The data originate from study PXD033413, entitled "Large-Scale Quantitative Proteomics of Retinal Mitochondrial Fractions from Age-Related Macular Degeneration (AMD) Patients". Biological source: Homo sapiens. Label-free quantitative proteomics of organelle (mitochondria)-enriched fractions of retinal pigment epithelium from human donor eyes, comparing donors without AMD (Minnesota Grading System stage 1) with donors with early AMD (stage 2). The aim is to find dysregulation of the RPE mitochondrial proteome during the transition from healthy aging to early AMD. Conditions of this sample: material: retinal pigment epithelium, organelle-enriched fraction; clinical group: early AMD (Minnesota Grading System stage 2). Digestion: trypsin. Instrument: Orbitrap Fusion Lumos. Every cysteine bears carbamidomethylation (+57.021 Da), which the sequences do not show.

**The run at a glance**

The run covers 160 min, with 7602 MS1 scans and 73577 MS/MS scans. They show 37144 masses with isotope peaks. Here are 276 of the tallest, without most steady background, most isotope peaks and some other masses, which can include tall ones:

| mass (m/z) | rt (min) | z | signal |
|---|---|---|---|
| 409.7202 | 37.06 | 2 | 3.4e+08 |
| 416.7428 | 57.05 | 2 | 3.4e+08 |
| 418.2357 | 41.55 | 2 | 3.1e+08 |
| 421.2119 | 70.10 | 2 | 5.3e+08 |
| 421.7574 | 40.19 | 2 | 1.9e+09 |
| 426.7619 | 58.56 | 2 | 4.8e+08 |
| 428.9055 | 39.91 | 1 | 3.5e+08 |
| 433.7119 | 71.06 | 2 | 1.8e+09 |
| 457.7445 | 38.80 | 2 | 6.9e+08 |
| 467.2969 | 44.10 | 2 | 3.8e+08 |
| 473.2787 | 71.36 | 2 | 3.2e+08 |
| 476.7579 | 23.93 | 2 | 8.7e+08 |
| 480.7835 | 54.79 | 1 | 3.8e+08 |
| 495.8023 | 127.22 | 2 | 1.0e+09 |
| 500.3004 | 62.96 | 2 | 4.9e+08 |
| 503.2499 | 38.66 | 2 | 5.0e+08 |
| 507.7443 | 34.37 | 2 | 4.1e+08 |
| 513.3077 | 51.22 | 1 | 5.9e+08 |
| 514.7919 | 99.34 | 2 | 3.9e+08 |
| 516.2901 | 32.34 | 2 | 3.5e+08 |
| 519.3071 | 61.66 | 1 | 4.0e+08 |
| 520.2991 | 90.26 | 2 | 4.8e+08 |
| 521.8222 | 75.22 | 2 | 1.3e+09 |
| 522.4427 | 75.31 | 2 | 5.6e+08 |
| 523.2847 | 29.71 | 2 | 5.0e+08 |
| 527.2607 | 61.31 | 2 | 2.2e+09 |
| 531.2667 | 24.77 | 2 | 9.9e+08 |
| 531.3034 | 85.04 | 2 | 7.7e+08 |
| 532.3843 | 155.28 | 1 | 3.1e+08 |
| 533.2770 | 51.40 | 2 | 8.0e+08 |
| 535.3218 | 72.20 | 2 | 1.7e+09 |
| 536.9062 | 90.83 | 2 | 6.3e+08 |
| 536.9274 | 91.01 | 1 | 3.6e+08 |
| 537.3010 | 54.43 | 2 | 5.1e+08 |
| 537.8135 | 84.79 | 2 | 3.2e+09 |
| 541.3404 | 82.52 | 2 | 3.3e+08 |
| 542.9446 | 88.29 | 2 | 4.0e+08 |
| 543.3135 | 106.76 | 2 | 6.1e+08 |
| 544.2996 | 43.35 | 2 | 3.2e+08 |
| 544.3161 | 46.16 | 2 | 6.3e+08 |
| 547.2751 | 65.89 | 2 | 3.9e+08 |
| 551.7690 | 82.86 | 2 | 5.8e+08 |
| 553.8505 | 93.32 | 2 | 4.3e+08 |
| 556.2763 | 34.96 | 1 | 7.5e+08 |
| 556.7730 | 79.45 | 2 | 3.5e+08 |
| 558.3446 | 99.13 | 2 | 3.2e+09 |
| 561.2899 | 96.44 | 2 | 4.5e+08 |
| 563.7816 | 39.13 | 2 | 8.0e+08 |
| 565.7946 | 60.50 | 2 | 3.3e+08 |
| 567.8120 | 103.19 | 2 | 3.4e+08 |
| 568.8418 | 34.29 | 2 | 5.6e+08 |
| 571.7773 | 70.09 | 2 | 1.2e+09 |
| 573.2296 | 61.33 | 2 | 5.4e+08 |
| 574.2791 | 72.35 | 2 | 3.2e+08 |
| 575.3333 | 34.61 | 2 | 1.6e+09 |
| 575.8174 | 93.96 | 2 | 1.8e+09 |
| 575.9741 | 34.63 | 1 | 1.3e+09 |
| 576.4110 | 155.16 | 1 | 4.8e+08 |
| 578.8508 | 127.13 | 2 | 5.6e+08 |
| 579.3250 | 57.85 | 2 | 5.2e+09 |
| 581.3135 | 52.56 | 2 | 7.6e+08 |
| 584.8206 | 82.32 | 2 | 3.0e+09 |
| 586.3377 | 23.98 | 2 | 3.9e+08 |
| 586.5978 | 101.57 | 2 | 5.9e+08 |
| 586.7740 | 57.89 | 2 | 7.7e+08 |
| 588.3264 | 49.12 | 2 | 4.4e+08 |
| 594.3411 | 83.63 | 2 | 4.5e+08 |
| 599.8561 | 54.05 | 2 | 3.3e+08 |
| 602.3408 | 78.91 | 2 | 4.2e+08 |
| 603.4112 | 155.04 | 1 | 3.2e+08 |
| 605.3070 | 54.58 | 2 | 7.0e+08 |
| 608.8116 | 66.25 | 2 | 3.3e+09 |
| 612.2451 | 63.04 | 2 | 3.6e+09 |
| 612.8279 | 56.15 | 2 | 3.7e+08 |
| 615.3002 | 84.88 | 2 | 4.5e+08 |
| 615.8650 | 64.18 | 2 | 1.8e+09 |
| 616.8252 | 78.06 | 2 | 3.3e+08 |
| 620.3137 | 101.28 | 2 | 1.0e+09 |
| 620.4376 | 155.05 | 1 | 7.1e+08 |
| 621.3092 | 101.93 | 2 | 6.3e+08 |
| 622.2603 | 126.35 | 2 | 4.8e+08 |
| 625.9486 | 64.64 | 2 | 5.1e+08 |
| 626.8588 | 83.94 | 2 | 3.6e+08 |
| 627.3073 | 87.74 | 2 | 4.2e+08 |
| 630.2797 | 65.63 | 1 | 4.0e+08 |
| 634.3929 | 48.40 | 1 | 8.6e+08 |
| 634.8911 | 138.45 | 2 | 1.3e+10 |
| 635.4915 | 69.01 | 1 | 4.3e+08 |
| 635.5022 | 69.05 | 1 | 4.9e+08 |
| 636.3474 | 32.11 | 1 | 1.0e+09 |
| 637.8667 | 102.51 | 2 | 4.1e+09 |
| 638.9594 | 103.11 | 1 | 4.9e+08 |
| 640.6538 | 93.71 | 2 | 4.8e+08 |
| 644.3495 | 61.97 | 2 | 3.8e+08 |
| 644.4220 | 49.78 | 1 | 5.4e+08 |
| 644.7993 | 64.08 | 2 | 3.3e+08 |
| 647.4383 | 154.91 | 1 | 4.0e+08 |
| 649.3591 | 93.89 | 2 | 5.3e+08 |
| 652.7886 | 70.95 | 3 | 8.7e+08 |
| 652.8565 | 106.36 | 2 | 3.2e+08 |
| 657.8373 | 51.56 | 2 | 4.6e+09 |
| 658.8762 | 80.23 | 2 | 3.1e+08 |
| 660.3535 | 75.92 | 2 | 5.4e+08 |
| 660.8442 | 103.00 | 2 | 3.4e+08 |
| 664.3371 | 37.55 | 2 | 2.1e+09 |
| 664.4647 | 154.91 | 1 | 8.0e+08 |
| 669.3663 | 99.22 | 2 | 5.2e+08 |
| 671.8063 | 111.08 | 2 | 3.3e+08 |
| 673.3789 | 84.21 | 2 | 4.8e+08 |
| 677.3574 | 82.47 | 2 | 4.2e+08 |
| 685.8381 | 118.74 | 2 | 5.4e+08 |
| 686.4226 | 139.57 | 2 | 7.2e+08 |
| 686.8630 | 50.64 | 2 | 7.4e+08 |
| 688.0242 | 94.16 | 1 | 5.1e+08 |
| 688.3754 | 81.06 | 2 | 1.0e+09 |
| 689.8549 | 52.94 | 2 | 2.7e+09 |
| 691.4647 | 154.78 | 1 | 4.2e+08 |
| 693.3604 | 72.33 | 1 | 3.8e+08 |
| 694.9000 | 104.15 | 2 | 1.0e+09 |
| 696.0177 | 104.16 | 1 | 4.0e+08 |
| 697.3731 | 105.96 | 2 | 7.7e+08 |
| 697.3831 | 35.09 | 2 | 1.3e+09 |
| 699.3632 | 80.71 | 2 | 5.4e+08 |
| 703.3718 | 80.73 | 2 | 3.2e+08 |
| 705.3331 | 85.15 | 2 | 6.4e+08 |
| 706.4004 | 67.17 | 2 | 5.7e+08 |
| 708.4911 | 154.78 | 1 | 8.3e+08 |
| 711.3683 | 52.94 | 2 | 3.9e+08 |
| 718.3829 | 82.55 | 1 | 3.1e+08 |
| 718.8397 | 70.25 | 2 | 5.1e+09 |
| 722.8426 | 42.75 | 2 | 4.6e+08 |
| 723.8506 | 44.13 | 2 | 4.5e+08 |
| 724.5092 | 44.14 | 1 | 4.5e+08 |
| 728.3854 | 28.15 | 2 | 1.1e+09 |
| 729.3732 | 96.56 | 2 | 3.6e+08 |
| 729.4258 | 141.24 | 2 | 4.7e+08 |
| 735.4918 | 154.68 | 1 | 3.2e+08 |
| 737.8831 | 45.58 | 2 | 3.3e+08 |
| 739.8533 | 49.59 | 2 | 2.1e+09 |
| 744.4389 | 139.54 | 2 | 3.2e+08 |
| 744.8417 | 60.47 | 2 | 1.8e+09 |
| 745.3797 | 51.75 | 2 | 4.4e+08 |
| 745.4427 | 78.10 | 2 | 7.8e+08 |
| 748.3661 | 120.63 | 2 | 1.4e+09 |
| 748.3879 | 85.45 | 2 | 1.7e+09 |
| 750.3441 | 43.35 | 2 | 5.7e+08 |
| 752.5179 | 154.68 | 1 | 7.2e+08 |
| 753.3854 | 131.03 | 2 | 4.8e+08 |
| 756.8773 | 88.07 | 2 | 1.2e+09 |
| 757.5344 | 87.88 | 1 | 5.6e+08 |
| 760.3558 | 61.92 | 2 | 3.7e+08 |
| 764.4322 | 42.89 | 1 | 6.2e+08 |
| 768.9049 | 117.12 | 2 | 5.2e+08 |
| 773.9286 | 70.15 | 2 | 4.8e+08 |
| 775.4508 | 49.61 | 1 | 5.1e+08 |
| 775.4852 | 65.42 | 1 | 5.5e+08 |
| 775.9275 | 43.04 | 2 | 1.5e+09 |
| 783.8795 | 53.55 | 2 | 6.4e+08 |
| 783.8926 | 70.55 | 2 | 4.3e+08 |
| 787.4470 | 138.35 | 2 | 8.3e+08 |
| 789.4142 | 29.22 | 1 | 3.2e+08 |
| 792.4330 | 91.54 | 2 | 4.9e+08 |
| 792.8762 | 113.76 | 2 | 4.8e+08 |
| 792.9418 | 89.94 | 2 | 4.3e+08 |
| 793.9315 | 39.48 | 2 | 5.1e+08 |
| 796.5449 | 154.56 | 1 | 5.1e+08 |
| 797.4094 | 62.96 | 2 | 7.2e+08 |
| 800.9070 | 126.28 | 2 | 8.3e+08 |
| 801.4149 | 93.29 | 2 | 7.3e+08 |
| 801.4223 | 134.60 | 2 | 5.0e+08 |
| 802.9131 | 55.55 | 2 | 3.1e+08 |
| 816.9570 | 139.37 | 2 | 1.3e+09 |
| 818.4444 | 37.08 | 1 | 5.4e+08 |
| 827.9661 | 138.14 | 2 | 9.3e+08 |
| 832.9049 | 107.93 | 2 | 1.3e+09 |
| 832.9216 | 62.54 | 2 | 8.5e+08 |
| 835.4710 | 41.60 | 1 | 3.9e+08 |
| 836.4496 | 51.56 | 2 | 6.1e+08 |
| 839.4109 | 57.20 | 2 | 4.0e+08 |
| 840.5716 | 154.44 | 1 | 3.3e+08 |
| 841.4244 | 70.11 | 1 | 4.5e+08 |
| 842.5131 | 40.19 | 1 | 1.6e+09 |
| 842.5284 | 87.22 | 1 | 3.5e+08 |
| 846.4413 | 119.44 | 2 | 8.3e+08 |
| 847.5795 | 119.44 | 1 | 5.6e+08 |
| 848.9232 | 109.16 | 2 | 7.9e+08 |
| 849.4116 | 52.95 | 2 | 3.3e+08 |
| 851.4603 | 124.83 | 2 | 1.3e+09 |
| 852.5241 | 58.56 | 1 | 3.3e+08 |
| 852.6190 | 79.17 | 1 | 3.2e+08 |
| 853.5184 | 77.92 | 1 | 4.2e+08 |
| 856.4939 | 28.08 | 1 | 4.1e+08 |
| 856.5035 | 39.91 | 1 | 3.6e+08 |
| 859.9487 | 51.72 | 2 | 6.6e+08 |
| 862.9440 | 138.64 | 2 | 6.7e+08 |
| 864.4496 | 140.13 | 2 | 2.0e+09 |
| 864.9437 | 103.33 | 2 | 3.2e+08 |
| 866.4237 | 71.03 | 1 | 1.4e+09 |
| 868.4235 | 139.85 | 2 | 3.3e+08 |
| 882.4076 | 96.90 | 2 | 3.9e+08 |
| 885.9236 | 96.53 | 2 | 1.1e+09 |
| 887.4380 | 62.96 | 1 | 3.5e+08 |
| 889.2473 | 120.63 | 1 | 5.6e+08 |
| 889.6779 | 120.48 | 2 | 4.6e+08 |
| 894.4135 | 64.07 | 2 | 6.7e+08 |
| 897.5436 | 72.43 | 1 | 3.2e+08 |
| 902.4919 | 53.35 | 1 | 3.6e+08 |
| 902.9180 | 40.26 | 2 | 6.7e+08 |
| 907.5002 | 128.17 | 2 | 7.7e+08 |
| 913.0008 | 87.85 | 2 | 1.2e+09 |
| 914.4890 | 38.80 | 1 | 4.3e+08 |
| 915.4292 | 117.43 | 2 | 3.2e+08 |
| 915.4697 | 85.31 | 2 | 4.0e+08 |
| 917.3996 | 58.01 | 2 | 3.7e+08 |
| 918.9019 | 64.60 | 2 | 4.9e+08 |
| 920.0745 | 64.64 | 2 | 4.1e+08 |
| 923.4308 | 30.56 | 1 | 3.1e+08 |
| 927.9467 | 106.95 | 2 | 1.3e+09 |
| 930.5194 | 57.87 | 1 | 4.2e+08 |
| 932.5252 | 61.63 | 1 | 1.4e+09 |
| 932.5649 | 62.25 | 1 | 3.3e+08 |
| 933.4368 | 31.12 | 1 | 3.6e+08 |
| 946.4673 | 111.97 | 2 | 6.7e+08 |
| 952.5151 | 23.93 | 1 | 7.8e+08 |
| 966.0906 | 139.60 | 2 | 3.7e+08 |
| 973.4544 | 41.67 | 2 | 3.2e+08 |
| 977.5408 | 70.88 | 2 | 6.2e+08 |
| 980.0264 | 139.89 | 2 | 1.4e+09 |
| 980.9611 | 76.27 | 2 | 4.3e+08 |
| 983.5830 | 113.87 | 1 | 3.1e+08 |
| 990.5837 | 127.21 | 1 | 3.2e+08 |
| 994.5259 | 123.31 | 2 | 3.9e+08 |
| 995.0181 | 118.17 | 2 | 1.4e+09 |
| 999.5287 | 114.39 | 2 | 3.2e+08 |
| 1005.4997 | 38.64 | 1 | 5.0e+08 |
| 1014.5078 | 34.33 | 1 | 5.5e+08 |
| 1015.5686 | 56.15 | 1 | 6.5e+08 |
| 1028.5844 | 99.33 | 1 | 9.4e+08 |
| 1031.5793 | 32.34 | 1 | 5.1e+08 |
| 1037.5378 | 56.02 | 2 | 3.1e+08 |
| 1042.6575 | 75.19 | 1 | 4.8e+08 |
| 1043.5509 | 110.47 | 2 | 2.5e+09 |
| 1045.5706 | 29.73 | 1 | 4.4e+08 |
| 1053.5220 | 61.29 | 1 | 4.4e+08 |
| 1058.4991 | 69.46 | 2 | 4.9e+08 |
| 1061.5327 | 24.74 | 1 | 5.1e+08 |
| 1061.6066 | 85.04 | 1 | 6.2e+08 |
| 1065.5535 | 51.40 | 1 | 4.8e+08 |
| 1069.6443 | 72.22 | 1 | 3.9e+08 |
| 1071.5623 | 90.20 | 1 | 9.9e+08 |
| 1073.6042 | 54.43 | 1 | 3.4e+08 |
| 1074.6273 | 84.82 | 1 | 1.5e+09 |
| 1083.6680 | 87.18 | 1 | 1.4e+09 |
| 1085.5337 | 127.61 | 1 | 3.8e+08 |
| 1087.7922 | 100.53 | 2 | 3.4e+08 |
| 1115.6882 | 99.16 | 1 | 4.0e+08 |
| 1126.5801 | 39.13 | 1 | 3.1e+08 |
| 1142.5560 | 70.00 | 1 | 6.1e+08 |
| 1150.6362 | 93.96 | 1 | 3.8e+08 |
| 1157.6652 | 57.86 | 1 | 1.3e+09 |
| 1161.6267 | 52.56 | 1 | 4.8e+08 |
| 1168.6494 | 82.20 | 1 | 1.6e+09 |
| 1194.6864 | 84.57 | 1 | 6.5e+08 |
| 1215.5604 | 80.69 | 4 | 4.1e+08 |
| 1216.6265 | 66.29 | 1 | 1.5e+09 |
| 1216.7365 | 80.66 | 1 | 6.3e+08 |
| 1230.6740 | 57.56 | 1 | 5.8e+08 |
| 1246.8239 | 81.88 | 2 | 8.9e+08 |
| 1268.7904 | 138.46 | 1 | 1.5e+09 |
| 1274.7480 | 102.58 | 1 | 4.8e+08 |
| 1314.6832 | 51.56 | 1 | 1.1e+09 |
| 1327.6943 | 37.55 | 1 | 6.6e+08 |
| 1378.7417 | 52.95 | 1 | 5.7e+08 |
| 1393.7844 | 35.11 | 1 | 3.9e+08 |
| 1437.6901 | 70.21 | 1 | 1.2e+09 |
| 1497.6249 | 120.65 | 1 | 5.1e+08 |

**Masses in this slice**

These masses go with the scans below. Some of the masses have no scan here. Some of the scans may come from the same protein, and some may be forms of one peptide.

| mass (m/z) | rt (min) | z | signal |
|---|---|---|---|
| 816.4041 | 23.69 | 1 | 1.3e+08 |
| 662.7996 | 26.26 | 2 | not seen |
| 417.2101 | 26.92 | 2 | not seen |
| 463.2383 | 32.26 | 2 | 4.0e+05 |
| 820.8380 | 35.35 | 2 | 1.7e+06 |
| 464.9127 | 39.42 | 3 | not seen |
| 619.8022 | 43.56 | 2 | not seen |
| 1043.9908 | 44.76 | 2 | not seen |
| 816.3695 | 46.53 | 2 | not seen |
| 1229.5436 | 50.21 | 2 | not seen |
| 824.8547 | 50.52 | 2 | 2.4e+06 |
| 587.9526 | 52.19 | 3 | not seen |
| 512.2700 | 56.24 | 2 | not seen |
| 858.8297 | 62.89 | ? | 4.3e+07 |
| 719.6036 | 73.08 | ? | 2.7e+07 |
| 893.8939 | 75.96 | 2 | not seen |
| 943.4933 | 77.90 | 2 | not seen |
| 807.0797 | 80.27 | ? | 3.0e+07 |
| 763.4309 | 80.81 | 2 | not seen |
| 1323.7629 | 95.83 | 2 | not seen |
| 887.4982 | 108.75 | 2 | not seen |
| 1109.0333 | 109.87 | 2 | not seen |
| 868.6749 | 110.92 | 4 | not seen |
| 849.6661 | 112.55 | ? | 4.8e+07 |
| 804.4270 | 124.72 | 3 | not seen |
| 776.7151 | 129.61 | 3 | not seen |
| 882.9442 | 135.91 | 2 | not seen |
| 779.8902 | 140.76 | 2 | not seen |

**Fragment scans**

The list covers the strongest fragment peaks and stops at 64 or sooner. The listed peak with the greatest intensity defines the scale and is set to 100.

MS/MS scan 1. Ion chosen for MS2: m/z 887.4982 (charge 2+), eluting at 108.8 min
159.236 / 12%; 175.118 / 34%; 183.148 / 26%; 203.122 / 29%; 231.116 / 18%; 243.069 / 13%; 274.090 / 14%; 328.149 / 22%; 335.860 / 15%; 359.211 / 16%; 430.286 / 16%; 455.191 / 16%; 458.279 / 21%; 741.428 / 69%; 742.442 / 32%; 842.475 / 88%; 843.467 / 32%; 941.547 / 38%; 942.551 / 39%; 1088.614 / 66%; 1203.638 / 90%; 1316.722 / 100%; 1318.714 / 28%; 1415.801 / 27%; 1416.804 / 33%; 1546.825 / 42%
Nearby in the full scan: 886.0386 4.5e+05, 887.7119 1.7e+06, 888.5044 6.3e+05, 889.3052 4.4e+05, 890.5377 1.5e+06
Assigned peaks:
| m/z | ion |
|---|---|
| 175.118 | y1 +R |
| 741.428 | y7 |
| 842.475 | y8 +T |
| 941.547 | y9 +V |
| 1088.614 | y10 +F |
| 1203.638 | y11 +D |
| 1316.722 | y12 +L |
| 1415.801 | y13 +V |
| 1546.825 | y14 +M |
| 359.211 | b3 +KVM |
| 458.279 | b4 +V |
| 430.286 | a4 |
| 203.122 | internal-VM-CO |
| 231.116 | internal-VM |
| 942.551 | y9 isotope |
| 1416.804 | y13 isotope |
Potential peptides:
* KVMVLDFVTPTPLGTR, 0.99

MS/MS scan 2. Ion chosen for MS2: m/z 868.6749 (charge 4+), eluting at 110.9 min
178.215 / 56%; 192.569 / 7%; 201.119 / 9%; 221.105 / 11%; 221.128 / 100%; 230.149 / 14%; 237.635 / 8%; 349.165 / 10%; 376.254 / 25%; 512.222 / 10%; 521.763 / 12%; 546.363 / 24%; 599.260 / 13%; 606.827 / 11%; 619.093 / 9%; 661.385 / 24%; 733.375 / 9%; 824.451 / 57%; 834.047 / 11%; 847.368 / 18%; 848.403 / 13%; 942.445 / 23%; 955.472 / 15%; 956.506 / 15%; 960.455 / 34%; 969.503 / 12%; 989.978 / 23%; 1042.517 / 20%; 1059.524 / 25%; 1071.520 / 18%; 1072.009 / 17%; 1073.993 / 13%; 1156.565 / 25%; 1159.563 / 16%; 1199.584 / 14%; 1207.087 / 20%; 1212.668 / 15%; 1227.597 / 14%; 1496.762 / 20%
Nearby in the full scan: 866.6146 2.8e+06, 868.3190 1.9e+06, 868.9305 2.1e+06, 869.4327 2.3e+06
Assigned peaks:
| m/z | ion |
|---|---|
| 376.254 | y3 +TKK |
| 546.363 | y5 +AV |
| 661.385 | y6 +D |
| 824.451 | y7 +Y |
| 1042.517 | y9 +SM |
| 521.763 | y9++ |
| 1156.565 | y10 +N |
| 1227.597 | y11 +A |
| 1496.762 | y14 +GIV |
| 989.978 | y18++ |
| 1071.520 | y19++ +Y |
| 1207.087 | y22++ +TGL |
| 847.368 | b7 |
| 960.455 | b8 +I |
| 1059.524 | b9 +V |
| 942.445 | b8-H2O |
| 1199.584 | b11-H2O |
| 221.128 | a2 |
| 230.149 | internal-TK |
| 512.222 | internal-PNHY |
Potential peptides:
* TFPNHYSIVTGLYEESHGIVANSMYDAVTKK, 0.90

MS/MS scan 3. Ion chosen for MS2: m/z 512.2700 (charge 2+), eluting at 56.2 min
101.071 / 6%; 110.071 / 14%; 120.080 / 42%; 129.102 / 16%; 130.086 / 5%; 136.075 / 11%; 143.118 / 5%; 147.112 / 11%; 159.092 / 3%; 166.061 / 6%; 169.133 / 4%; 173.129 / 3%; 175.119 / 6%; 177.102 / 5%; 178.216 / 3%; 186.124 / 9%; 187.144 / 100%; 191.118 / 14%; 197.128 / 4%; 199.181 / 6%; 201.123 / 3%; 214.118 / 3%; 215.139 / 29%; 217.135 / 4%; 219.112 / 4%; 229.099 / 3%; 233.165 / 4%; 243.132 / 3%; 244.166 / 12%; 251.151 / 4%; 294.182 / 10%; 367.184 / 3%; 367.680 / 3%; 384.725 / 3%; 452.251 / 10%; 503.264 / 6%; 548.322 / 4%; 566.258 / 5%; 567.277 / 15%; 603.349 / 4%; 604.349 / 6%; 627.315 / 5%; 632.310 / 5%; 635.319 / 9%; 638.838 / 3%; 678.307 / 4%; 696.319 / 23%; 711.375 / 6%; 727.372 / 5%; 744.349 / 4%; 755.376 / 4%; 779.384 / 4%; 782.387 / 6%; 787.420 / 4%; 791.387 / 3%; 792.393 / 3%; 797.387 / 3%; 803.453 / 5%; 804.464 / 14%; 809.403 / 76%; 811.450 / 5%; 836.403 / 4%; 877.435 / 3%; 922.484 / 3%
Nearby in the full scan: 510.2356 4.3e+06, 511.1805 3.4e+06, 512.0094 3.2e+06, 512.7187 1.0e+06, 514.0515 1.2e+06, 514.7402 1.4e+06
Assigned peaks:
| m/z | ion |
|---|---|
| 147.112 | y1 +K |
| 294.182 | y2 +F |
| 452.251 | y4 +GT |
| 567.277 | y5 +D |
| 696.319 | y6 +E |
| 809.403 | y7 +L |
| 922.484 | y8 +L |
| 215.139 | b2 +TL |
| 877.435 | b8 |
| 129.102 | y1-H2O |
| 130.086 | y1-NH3 |
| 678.307 | y6-H2O |
| 791.387 | y7-H2O |
| 197.128 | b2-H2O |
| 187.144 | a2 |
| 503.264 | precursor-H2O++ |
| 243.132 | internal-LE |
| 120.080 | F immonium |
Potential peptides:
* TLLEDGTFK, 0.99

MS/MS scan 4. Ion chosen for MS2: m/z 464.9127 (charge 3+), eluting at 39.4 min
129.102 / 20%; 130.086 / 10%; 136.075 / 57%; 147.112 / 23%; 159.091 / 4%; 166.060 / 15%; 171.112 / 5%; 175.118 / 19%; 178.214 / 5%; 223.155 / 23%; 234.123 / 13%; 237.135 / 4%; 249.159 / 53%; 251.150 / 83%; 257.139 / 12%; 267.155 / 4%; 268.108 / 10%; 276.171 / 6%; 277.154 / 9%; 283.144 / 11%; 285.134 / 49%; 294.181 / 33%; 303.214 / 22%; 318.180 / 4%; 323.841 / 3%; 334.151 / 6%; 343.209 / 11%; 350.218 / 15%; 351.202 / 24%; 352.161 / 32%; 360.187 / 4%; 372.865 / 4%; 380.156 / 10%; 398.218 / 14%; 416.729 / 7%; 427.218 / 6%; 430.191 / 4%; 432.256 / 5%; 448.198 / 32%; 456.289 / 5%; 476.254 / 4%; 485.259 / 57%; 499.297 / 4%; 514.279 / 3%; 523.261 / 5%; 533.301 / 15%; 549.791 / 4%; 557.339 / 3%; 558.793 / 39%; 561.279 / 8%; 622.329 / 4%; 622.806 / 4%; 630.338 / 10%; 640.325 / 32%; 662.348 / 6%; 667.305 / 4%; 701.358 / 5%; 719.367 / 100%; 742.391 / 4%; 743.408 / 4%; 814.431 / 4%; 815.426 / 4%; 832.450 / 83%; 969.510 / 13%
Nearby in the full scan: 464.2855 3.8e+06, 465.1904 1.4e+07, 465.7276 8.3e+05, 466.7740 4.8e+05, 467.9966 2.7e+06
Assigned peaks:
| m/z | ion |
|---|---|
| 175.118 | y1 +R |
| 303.214 | y2 +K |
| 432.256 | y3 +E |
| 533.301 | y4 +T |
| 267.155 | y4++ |
| 662.348 | y5 +E |
| 719.367 | y6 +G |
| 360.187 | y6++ |
| 832.450 | y7 +I |
| 416.729 | y7++ |
| 969.510 | y8 +H |
| 485.259 | y8++ |
| 323.841 | y8+++ |
| 558.793 | y9++ +F |
| 372.865 | y9+++ |
| 640.325 | y10++ +Y |
| 427.218 | y10+++ |
| 277.154 | b2 +LY |
| 561.279 | b4 +FH |
| 701.358 | y6-H2O |
| 815.426 | y7-NH3 |
| 476.254 | y8-H2O++ |
| 549.791 | y9-H2O++ |
| 249.159 | a2 |
| 171.112 | internal-IG |
| 223.155 | internal-HI-CO |
| 251.150 | internal-HI |
| 257.139 | internal-FH-CO |
| 285.134 | internal-FH |
| 398.218 | internal-FHI |
| 448.198 | internal-YFH |
| 136.075 | Y immonium |
Potential peptides:
* LYFHIGETEKR, 0.99

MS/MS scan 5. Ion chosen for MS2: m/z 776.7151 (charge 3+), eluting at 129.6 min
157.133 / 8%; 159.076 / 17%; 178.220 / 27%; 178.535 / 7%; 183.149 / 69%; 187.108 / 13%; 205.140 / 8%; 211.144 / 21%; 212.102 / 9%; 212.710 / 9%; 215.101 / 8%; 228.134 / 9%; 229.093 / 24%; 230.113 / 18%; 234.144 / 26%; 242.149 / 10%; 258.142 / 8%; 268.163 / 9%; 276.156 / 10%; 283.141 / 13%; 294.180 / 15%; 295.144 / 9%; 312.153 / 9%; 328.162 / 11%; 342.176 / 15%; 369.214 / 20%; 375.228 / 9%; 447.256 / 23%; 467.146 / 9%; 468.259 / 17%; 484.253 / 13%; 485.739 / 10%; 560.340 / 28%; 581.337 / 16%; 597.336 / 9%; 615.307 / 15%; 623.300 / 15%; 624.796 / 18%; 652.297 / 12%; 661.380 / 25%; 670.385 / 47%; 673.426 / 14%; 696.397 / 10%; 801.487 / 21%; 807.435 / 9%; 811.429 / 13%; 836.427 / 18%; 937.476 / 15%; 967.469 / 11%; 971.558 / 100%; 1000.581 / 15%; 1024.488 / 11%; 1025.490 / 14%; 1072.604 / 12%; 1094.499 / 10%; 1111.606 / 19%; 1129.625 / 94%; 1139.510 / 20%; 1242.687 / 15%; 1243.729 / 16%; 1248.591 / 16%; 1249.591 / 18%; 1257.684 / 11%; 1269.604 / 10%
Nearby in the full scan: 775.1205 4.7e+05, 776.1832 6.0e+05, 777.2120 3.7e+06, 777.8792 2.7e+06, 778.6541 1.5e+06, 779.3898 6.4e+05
Assigned peaks:
| m/z | ion |
|---|---|
| 283.141 | y5++ |
| 652.297 | y6 +S |
| 1094.499 | y11 |
| 1248.591 | y13 +PG |
| 624.796 | y13++ |
| 211.144 | b2 +IP |
| 581.337 | b5 +WLA |
| 807.435 | b7 +PE |
| 967.469 | b8 +C |
| 183.149 | a2 |
| 1249.591 | y13 isotope |
Potential peptides:
* IPWLAPECLPGGANSLSTAMDK, 0.90
Probable co-eluting peptide: DVPLGTPLCIIVEK (2+, m/z 777.43): b2 215.101, y2 276.156, b3 312.153, y8 971.558, y9 1072.604, y10 1129.625

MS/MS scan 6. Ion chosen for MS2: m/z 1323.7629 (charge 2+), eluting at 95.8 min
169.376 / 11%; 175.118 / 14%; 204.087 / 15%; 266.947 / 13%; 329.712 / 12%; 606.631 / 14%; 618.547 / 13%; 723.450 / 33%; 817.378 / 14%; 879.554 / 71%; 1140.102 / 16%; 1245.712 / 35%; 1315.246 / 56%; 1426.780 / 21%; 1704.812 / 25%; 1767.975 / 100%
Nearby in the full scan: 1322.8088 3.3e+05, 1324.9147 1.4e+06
Assigned peaks:
| m/z | ion |
|---|---|
| 175.118 | y1 +R |
| 879.554 | y8 |
| 1426.780 | b13 |
| 1767.975 | b16 +IID |
| 1315.246 | precursor-NH3++ |
Potential peptides:
* KNVFIIGATNRPDIIDPAILRPGR, 0.60

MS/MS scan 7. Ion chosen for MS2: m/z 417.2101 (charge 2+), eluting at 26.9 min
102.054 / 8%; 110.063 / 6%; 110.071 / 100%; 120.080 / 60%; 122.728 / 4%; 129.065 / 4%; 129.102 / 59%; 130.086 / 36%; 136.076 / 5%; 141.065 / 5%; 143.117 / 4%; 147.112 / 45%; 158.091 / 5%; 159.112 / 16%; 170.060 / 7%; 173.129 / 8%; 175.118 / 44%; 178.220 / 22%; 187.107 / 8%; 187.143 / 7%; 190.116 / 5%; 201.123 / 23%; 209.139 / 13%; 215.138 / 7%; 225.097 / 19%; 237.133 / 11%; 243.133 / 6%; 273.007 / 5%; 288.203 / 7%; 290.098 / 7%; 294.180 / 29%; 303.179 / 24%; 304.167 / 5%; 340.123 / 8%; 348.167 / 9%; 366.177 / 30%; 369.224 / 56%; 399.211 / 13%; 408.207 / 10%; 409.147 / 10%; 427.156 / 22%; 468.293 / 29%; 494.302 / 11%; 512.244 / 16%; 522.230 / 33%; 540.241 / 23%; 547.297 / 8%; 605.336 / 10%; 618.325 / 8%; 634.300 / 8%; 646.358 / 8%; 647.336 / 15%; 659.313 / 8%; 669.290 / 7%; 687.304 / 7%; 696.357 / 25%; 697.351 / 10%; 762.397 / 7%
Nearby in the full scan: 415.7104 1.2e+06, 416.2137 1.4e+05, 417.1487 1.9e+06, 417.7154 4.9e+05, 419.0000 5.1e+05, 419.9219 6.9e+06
Assigned peaks:
| m/z | ion |
|---|---|
| 147.112 | y1 +K |
| 294.180 | y2 +F |
| 494.302 | y4 +SL |
| 696.357 | y6 +SD |
| 225.097 | b2 +HS |
| 340.123 | b3 +D |
| 427.156 | b4 +S |
| 540.241 | b5 +L |
| 687.304 | b6 +F |
| 129.102 | y1-H2O |
| 130.086 | y1-NH3 |
| 409.147 | b4-H2O |
| 522.230 | b5-H2O |
| 669.290 | b6-H2O |
| 512.244 | a5 |
| 659.313 | a6 |
| 408.207 | precursor-H2O++ |
| 173.129 | internal-SL-CO |
| 201.123 | internal-SL |
| 290.098 | internal-SDS |
| 110.071 | H immonium |
| 120.080 | F immonium |
Potential peptides:
* HSDSLFK, 0.99

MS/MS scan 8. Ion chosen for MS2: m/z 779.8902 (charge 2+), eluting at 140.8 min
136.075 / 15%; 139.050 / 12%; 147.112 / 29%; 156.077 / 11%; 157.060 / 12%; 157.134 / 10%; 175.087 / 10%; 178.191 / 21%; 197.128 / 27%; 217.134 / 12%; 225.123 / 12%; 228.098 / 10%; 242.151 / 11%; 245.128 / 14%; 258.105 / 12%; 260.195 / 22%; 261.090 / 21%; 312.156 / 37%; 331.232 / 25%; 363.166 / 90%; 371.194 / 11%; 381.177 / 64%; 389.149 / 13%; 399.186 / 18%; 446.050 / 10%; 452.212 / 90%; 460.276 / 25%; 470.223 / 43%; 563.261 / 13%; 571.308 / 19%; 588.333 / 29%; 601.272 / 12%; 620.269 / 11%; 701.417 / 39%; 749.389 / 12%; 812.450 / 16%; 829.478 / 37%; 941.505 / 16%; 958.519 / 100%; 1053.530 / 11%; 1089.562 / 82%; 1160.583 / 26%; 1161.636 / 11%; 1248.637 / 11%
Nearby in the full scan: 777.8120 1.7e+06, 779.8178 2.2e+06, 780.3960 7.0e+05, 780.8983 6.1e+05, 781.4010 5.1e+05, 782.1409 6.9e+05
Assigned peaks:
| m/z | ion |
|---|---|
| 147.112 | y1 +K |
| 260.195 | y2 +L |
| 331.232 | y3 +A |
| 460.276 | y4 +E |
| 588.333 | y5 +Q |
| 701.417 | y6 +L |
| 829.478 | y7 +Q |
| 958.519 | y8 +E |
| 1089.562 | y9 +M |
| 225.123 | b2 +(pyro)-QI |
| 312.156 | b3 +S |
| 399.186 | b4 +S |
| 470.223 | b5 +A |
| 571.308 | y5-NH3 |
| 812.450 | y7-NH3 |
| 381.177 | b4-H2O |
| 452.212 | b5-H2O |
| 197.128 | a2 |
| 371.194 | a4 |
| 242.151 | internal-QL |
| 261.090 | internal-ME |
| 389.149 | internal-MEQ |
Potential peptides:
* (pyro)-QISSAMEQLQEALK, 0.99

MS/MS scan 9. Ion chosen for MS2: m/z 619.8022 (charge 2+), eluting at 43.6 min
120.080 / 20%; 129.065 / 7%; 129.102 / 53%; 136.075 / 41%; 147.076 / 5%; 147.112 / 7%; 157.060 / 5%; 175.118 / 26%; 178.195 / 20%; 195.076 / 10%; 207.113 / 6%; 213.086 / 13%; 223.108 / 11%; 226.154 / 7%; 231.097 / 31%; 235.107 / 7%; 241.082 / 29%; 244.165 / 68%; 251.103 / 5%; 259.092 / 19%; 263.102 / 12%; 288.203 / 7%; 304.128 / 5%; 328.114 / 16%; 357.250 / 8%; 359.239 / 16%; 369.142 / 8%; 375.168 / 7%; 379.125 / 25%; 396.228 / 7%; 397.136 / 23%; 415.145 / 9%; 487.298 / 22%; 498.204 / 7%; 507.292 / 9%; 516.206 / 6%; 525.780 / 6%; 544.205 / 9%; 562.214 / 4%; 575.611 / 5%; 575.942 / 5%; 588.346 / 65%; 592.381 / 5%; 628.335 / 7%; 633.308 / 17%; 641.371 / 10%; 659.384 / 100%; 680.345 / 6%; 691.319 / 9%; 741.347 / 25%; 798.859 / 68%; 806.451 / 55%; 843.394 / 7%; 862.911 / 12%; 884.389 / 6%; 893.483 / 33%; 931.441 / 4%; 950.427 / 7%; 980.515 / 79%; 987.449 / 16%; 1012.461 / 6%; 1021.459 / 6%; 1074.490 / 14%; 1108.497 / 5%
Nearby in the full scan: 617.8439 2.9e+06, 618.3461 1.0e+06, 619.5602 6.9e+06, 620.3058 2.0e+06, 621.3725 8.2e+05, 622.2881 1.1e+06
Assigned peaks:
| m/z | ion |
|---|---|
| 175.118 | y1 +R |
| 288.203 | y2 +L |
| 359.239 | y3 +A |
| 487.298 | y4 +Q |
| 588.346 | y5 +T |
| 659.384 | y6 +A |
| 806.451 | y7 +F |
| 893.483 | y8 +S |
| 980.515 | y9 +S |
| 259.092 | b2 +EE |
| 641.371 | y6-H2O |
| 241.082 | b2-H2O |
| 328.114 | b3-H2O |
| 415.145 | b4-H2O |
| 562.214 | b5-H2O |
| 231.097 | a2 |
| 207.113 | internal-SF-CO |
| 235.107 | internal-SF |
| 120.080 | F immonium |
Potential peptides:
* EESSFATQALR, 0.99

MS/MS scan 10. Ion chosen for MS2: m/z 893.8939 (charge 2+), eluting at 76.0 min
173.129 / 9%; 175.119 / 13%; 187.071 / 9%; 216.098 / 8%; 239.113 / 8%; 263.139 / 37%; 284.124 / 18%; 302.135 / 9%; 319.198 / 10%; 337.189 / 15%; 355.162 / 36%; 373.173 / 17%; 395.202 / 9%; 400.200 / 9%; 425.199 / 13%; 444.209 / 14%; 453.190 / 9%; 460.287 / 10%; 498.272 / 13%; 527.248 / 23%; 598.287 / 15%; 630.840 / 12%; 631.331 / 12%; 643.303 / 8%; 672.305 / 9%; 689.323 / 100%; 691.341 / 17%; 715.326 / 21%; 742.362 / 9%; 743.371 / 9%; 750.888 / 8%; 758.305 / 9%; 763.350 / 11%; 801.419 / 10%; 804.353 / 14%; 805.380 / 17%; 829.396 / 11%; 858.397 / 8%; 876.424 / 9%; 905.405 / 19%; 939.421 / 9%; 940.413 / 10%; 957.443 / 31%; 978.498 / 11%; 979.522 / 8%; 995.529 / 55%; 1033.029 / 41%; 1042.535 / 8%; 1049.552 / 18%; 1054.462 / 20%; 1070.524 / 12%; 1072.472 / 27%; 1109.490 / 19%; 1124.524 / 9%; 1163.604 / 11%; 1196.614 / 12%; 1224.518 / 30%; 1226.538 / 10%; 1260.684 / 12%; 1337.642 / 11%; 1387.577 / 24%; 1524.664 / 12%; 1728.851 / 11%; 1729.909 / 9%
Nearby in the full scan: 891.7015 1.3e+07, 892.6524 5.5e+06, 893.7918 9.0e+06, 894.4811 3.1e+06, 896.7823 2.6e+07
Assigned peaks:
| m/z | ion |
|---|---|
| 263.139 | y2 +PF |
| 400.200 | y3 +H |
| 715.326 | y6 +PSM |
| 758.305 | b7 |
| 1072.472 | b10 +NSL |
| 1387.577 | b13 +PSM |
| 1524.664 | b14 +H |
| 1054.462 | b10-H2O |
Potential peptides:
* LGDHGYDNSLPSMHPF, 0.75

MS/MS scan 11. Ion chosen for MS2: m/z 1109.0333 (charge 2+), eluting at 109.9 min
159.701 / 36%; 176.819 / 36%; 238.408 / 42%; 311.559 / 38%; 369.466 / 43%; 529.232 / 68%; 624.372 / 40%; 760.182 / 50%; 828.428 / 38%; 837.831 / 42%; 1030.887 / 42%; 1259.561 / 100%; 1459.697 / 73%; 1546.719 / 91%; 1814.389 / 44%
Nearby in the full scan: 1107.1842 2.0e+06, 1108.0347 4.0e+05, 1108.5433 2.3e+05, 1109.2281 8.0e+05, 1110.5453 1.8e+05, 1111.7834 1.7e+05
Assigned peaks:
| m/z | ion |
|---|---|
| 529.232 | y4 |
| 1259.561 | y10 |
| 1459.697 | y12 +SL |
| 1546.719 | y13 +S |
Potential peptides:
* LTDLDLSSLCSLEQLHCGR, 0.60

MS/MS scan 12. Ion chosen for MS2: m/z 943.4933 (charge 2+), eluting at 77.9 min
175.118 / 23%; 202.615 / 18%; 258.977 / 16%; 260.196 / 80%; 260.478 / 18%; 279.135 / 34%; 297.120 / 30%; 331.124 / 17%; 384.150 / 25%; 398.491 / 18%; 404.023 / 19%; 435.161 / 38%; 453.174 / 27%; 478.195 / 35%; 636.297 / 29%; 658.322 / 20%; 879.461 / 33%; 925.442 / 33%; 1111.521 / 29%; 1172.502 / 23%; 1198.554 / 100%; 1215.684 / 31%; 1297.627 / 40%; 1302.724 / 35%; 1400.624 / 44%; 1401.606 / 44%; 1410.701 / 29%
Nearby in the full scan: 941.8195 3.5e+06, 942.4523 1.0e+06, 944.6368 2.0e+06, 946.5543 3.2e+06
Assigned peaks:
| m/z | ion |
|---|---|
| 260.196 | y2 +LK |
| 1215.684 | y11 |
| 1302.724 | y12 +S |
| 297.120 | b3 +(pyro)-QQG |
| 384.150 | b4 +S |
| 1172.502 | b12 |
| 636.297 | b13++ +V |
| 1400.624 | b14 +E |
| 879.461 | y17-NH3++ |
| 453.174 | b5-H2O |
| 925.442 | b10-H2O |
Potential peptides:
* (pyro)-QQGSSLSGSKDNVELILK, 0.90
Probable co-eluting peptide: DSQFLVSSVTDDDFGKK (2+, m/z 944.45): b3 331.124, b4 478.195, y10 1111.521, y11 1198.554, y12 1297.627, y13 1410.701

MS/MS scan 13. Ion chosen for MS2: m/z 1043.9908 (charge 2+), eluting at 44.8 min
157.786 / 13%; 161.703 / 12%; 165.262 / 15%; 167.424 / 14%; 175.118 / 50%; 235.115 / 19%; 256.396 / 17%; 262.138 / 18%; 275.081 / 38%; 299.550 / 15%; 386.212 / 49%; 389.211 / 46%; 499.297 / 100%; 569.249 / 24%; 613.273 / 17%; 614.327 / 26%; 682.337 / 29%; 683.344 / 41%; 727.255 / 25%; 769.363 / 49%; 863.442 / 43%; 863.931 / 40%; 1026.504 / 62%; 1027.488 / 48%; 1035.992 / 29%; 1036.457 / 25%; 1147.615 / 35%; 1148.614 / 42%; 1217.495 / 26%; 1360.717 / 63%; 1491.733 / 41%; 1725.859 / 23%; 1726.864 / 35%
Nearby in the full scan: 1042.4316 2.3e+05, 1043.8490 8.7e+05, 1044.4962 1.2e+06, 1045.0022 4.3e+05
Assigned peaks:
| m/z | ion |
|---|---|
| 175.118 | y1 +R |
| 386.212 | y3 +PN |
| 499.297 | y4 +I |
| 614.327 | y5 +D |
| 1147.615 | y9 |
| 1360.717 | y11 +NV |
| 1491.733 | y12 +M |
| 1725.859 | y14 +PH |
| 863.442 | y14++ |
| 275.081 | b2 +NC |
| 727.255 | b6 |
| 1148.614 | y9 isotope |
| 1726.864 | y14 isotope |
Potential peptides:
* NCSPHMNVYLKEDIPNR, 0.99

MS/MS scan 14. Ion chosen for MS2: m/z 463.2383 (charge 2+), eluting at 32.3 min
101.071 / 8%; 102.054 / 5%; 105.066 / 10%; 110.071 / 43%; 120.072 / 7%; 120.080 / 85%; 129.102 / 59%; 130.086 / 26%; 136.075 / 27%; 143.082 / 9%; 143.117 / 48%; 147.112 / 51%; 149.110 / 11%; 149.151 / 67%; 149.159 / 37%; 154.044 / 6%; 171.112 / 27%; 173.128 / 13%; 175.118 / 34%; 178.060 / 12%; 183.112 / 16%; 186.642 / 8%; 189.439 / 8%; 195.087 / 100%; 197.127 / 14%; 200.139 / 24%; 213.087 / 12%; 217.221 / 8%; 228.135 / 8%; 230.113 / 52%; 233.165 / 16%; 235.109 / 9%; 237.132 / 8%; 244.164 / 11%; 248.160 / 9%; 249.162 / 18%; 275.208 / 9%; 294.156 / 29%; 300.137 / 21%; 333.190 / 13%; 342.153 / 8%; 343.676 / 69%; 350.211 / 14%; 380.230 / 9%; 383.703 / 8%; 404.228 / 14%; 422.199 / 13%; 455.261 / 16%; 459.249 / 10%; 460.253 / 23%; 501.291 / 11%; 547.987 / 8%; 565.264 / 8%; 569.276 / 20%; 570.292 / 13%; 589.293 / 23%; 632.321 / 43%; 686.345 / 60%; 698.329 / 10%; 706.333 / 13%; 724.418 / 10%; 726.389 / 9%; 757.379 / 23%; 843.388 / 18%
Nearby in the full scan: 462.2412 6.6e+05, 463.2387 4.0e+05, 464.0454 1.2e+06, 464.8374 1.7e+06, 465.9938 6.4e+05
Assigned peaks:
| m/z | ion |
|---|---|
| 147.112 | y1 +K |
| 333.190 | y2 +W |
| 404.228 | y3 +A |
| 632.321 | y5 +PM |
| 195.087 | b2 +GH |
| 294.156 | b3 +V |
| 129.102 | y1-H2O |
| 130.086 | y1-NH3 |
| 300.137 | internal-PMA |
| 110.071 | H immonium |
Potential peptides:
* GHVPMAWK, 0.98

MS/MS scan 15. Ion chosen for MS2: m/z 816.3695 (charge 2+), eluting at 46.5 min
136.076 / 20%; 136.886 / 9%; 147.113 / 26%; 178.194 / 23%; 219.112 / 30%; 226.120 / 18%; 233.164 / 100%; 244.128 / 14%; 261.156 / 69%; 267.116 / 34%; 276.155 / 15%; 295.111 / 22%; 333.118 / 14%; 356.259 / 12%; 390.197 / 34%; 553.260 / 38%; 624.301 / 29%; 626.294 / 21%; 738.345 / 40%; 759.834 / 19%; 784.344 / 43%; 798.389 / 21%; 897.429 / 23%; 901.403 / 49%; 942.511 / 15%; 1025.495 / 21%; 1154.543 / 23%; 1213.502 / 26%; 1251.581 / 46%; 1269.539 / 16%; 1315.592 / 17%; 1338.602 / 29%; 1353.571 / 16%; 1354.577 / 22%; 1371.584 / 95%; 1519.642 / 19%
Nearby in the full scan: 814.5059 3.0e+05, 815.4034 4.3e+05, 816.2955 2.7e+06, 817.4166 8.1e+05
Assigned peaks:
| m/z | ion |
|---|---|
| 147.113 | y1 +K |
| 276.155 | y2 +E |
| 390.197 | y3 +N |
| 553.260 | y4 +Y |
| 624.301 | y5 +A |
| 738.345 | y6 +N |
| 901.403 | y7 +Y |
| 1213.502 | y10 +D(-h2o)SQ |
| 1371.584 | y12 +GT |
| 759.834 | y13++ +F |
| 261.156 | b2 +IF |
| 1353.571 | y12-H2O |
| 1354.577 | y12-NH3 |
| 233.164 | a2 |
| 136.076 | Y immonium |
Potential peptides:
* IFGTD(-h2o)SQYNAYNEK, 0.70
* IFGTDS(-h2o)QYNAYNEK, 0.15

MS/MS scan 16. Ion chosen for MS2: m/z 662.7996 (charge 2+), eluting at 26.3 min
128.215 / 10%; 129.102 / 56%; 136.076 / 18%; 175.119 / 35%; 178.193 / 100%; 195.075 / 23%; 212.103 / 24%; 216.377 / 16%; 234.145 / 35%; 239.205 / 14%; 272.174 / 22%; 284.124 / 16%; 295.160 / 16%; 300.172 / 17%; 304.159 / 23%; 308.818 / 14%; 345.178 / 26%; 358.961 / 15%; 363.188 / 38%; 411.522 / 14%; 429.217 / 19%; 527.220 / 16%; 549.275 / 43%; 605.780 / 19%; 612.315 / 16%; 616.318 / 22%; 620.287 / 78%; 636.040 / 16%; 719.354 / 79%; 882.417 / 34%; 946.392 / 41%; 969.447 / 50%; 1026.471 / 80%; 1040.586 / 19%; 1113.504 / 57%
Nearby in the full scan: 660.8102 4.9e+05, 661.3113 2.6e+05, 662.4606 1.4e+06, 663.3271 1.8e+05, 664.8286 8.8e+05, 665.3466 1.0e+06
Assigned peaks:
| m/z | ion |
|---|---|
| 175.119 | y1 +R |
| 272.174 | y2 +P |
| 620.287 | y5 +SCT |
| 719.354 | y6 +V |
| 882.417 | y7 +Y |
| 969.447 | y8 +S |
| 1026.471 | y9 +G |
| 1113.504 | y10 +S |
| 605.780 | y11++ +P |
| 212.103 | b2 +NP |
| 195.075 | b2-NH3 |
| 136.076 | Y immonium |
Potential peptides:
* NPSGSYVSCTPR, 0.99

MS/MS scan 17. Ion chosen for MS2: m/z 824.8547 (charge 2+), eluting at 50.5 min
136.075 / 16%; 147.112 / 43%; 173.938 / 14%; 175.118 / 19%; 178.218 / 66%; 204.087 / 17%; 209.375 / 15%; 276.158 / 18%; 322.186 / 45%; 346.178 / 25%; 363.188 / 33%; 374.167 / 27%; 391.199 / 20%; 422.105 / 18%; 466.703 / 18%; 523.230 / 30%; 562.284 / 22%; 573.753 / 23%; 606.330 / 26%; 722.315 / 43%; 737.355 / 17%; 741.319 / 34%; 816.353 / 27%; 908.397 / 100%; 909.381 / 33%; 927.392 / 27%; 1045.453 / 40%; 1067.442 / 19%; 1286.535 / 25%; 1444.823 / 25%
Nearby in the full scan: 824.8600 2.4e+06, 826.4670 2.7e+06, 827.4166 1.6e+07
Assigned peaks:
| m/z | ion |
|---|---|
| 147.112 | y1 +K |
| 276.158 | y2 +E |
| 363.188 | y3 +S |
| 562.284 | y5 +AQ |
| 722.315 | y6 +C |
| 908.397 | y7 +W |
| 1045.453 | y8 +H |
| 523.230 | y8++ |
| 573.753 | y9++ +T |
| 374.167 | b3 +(pyro)-QYV |
| 741.319 | b6 +ETH |
| 927.392 | b7 +W |
| 1286.535 | b10 +CAQ |
| 909.381 | b7-H2O |
| 346.178 | a3 |
| 816.353 | precursor-NH3++ |
| 136.075 | Y immonium |
Potential peptides:
* (pyro)-QYVETHWCAQSEK, 0.99

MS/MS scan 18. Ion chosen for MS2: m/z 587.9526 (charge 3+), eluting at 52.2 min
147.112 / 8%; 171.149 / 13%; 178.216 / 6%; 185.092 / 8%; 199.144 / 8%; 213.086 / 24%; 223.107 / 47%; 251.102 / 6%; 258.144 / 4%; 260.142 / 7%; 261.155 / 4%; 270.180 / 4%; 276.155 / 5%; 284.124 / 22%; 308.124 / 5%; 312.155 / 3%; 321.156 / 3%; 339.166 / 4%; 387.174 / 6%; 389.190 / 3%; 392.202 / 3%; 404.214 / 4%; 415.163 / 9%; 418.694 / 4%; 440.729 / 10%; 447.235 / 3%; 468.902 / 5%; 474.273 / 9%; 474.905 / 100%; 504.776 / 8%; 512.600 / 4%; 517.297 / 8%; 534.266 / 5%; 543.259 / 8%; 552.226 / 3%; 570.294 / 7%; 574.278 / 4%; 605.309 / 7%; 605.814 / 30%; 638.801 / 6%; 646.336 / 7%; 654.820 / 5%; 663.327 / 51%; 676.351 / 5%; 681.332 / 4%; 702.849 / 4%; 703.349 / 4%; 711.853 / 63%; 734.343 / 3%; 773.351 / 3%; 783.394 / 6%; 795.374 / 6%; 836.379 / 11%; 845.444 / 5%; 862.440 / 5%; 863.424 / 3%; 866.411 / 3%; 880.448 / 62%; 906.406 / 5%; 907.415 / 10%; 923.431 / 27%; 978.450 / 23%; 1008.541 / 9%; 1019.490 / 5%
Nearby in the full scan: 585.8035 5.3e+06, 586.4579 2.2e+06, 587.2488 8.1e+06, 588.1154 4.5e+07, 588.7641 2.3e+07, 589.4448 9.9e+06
Assigned peaks:
| m/z | ion |
|---|---|
| 147.112 | y1 +K |
| 276.155 | y2 +E |
| 404.214 | y3 +Q |
| 517.297 | y4 +I |
| 646.336 | y5 +E |
| 783.394 | y6 +H |
| 392.202 | y6++ |
| 880.448 | y7 +P |
| 440.729 | y7++ |
| 1008.541 | y8 +K |
| 504.776 | y8++ |
| 570.294 | y9++ +M |
| 605.814 | y10++ +A |
| 663.327 | y11++ +D |
| 711.853 | y12++ +P |
| 474.905 | y12+++ |
| 512.600 | y13+++ +L |
| 552.226 | b5 |
| 258.144 | y2-H2O |
| 862.440 | y7-H2O |
| 863.424 | y7-NH3 |
| 654.820 | y11-NH3++ |
| 702.849 | y12-H2O++ |
| 312.155 | a3 |
| 185.092 | internal-PD-CO |
| 213.086 | internal-PD |
| 260.142 | internal-MK |
| 284.124 | internal-PDA |
| 415.163 | internal-PDAM |
| 543.259 | internal-PDAMK |
| 734.343 | internal-PHEIQE |
| 703.349 | y12-H2O++ isotope |
Potential peptides:
* (pyro)-QDLPDAMKPHEIQEK, 0.99
Probable co-eluting peptide: VVAACAMPVMK (2+, m/z 588.80): b2 199.144, b3 270.180, y4 474.273, y5 605.309, y6 676.351, y7 836.379, y8 907.415, y9 978.450

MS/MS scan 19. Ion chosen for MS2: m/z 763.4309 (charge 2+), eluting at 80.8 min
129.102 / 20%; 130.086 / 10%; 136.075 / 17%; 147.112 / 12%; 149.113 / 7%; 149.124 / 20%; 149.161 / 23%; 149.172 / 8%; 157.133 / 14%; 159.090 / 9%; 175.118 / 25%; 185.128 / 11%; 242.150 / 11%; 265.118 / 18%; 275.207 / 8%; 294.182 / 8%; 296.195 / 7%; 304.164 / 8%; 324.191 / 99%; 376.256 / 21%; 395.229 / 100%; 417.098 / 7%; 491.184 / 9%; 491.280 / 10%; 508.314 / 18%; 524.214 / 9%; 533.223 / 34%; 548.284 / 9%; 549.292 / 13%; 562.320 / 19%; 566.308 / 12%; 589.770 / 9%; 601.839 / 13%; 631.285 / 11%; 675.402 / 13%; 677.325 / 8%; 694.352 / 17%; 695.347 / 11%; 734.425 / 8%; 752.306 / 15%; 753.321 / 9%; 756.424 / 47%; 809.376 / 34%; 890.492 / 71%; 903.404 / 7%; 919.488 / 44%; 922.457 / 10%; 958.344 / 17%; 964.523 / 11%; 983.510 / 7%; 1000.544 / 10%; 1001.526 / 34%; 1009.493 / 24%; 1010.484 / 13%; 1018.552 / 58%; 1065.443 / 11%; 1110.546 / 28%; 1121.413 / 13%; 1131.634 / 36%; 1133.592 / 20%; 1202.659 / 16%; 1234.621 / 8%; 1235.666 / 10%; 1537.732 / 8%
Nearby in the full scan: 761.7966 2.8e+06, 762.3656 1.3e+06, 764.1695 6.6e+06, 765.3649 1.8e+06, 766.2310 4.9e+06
Assigned peaks:
| m/z | ion |
|---|---|
| 147.112 | y1 +K |
| 275.207 | y2 +K |
| 376.256 | y3 +T |
| 491.280 | y4 +D |
| 562.320 | y5 +A |
| 675.402 | y6 +L |
| 890.492 | y8 +SQ |
| 1018.552 | y9 +Q |
| 1131.634 | y10 +L |
| 1202.659 | y11 +A |
| 601.839 | y11++ |
| 324.191 | b3 +(pyro)-QVL |
| 395.229 | b4 +A |
| 508.314 | b5 +L |
| 129.102 | y1-H2O |
| 130.086 | y1-NH3 |
| 1000.544 | y9-H2O |
| 1001.526 | y9-NH3 |
| 1133.592 | b11-NH3 |
| 1234.621 | b12-NH3 |
| 296.195 | a3 |
| 157.133 | internal-LA-CO |
| 185.128 | internal-LA |
| 242.150 | internal-LQ |
Potential peptides:
* (pyro)-QVLALQSQLADTKK, 0.99

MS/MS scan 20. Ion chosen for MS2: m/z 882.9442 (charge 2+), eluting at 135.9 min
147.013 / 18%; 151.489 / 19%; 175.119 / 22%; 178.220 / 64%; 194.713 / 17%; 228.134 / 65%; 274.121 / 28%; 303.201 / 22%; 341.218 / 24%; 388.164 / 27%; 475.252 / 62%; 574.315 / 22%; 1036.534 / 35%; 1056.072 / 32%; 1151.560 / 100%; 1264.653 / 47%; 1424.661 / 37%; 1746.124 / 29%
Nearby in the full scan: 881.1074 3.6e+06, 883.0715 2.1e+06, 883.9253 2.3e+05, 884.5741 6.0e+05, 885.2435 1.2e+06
Assigned peaks:
| m/z | ion |
|---|---|
| 303.201 | y3 +GVK |
| 475.252 | y5 +GD |
| 574.315 | y6 +V |
| 1036.534 | y10 |
| 1151.560 | y11 +D |
| 1264.653 | y12 +I |
| 1424.661 | y13 +C |
| 228.134 | b3 +GGI |
| 341.218 | b4 +L |
| 274.121 | internal-LC |
Potential peptides:
* GGILCIDSFDIVGDGVK, 0.99

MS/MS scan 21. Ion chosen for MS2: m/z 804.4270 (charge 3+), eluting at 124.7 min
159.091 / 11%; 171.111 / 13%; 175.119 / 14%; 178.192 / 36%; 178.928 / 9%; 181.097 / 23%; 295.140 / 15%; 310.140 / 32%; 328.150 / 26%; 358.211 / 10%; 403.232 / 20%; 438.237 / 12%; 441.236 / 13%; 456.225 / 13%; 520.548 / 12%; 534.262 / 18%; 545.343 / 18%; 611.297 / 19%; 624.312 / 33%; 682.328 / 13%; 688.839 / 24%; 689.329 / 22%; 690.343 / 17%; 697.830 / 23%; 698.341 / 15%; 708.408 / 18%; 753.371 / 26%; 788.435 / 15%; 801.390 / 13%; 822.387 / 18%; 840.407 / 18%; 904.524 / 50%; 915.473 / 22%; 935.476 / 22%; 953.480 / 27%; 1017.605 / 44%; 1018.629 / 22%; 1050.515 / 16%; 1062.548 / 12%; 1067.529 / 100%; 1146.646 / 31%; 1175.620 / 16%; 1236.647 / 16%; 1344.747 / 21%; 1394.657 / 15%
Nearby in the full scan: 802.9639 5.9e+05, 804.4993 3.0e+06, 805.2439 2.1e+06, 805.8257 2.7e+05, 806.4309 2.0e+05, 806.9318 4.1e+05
Assigned peaks: none made
Potential peptides: no reliable match

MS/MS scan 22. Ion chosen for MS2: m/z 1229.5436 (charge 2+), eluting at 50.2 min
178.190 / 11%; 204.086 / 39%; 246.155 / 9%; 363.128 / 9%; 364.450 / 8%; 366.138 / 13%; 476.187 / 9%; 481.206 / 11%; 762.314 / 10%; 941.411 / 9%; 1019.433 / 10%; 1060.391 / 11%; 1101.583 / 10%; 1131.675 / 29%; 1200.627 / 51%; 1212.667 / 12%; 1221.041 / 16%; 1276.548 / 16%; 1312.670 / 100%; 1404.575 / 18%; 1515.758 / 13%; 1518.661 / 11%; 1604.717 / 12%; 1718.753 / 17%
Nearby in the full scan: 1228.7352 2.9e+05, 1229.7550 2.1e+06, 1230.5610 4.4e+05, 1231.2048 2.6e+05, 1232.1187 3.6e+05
Assigned peaks:
| m/z | ion |
|---|---|
| 246.155 | y2 +AR |
| 762.314 | y6 |
| 1019.433 | y8 +QE |
| 1276.548 | y10 +EQ |
| 1404.575 | y11 +Q |
| 1604.717 | y13 +SL |
| 1718.753 | y14 +N |
| 941.411 | b8 |
| 1221.041 | precursor-NH3++ |
Potential peptides:
* (pyro)-QLEEEKNSLQEQQEEEEEAR, 0.90

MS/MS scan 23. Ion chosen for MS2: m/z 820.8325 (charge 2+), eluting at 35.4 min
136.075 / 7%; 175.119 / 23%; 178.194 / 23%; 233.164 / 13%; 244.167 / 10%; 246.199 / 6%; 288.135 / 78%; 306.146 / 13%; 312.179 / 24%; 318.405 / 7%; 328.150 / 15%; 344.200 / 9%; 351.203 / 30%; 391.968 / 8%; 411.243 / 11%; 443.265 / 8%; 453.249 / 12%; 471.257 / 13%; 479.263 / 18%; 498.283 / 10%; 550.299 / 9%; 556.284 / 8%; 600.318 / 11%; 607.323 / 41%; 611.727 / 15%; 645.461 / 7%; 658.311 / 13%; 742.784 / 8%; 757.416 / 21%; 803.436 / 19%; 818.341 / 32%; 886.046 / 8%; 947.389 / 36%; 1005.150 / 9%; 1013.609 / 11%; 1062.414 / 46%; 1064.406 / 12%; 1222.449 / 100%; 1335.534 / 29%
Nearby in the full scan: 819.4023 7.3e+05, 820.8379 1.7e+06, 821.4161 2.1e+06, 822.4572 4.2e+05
Assigned peaks:
| m/z | ion |
|---|---|
| 175.119 | y1 +R |
| 312.179 | y2 +H |
| 411.243 | y3 +V |
| 498.283 | y4 +S |
| 658.311 | y5 +C |
| 818.341 | y6 +C |
| 947.389 | y7 +E |
| 1062.414 | y8 +D |
| 1222.449 | y9 +C |
| 611.727 | y9++ |
| 1335.534 | y10 +L |
| 306.146 | b3 +GTF |
| 288.135 | b3-H2O |
Potential peptides:
* GTFLCDECCSVHR, 0.99

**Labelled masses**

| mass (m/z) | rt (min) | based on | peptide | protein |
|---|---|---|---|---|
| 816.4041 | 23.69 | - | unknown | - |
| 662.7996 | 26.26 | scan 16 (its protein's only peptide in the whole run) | NPSGSYVSCTPR | ADAM15 (rests on one peptide) |
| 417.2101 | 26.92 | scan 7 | HSDSLFK | SDC2 |
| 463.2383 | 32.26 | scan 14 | GHVPMAWK | TYK2 |
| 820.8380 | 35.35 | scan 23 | GTFLCDECCSVHR | GIT2 |
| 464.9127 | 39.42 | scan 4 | LYFHIGETEKR | TMED4 |
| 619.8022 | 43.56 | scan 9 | EESSFATQALR | TTC7A |
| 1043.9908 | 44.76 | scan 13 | NCSPHMNVYLKEDIPNR | ENPP4 |
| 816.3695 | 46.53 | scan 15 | IFGTD(-h2o)SQYNAYNEK (site uncertain) | MSMO1 |
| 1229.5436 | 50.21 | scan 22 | (pyro)-QLEEEKNSLQEQQEEEEEAR | MYH10 |
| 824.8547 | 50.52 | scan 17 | (pyro)-QYVETHWCAQSEK | IPO9 |
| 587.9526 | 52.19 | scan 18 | (pyro)-QDLPDAMKPHEIQEK | ARF6 |
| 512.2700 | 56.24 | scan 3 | TLLEDGTFK | NMRAL1 |
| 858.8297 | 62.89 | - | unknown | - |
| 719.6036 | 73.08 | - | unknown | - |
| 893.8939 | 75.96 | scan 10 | LGDHGYDNSLPSMHPF (uncertain) | ENPP4, if the peptide is right |
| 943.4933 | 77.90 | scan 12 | (pyro)-QQGSSLSGSKDNVELILK | GIT2 |
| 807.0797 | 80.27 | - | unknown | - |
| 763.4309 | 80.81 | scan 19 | (pyro)-QVLALQSQLADTKK | MYH10 |
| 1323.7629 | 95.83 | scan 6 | KNVFIIGATNRPDIIDPAILRPGR (uncertain) | VCP, if the peptide is right |
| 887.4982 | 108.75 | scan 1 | KVMVLDFVTPTPLGTR | TXNRD1 |
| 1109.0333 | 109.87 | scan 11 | LTDLDLSSLCSLEQLHCGR (uncertain) | PHLPP2, if the peptide is right |
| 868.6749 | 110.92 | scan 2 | TFPNHYSIVTGLYEESHGIVANSMYDAVTKK | ENPP4 |
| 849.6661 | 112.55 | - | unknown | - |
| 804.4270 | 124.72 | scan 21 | unknown | - |
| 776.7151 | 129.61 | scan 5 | IPWLAPECLPGGANSLSTAMDK | TYK2 |
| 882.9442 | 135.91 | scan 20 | GGILCIDSFDIVGDGVK | BBS7 |
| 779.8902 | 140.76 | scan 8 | (pyro)-QISSAMEQLQEALK | TTC7A |

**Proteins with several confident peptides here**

- Scans 2 and 13: 2 peptides of Bis(5'-adenosyl)-triphosphatase ENPP4 (ENPP4, Q9Y6X5). These scans cover residues 70-100 and 286-302 of its 453 residues. Scan 10 may belong here too.
- Scans 5 and 14: 2 peptides of Non-receptor tyrosine-protein kinase TYK2 (TYK2, P29597). These scans cover residues 704-711 and 776-797 of its 1187 residues.
- Scans 8 and 9: 2 peptides of Tetratricopeptide repeat protein 7A (TTC7A, Q9ULT0). These scans cover residues 315-325 and 547-560 of its 858 residues.
- Scans 12 and 23: 2 peptides of ARF GTPase-activating protein GIT2 (GIT2, Q14161). These scans cover residues 27-39 and 357-374 of its 759 residues.
- Scans 19 and 22: 2 peptides of Myosin-10 (MYH10, P35580). These scans cover residues 1340-1359 and 1365-1378 of its 1976 residues.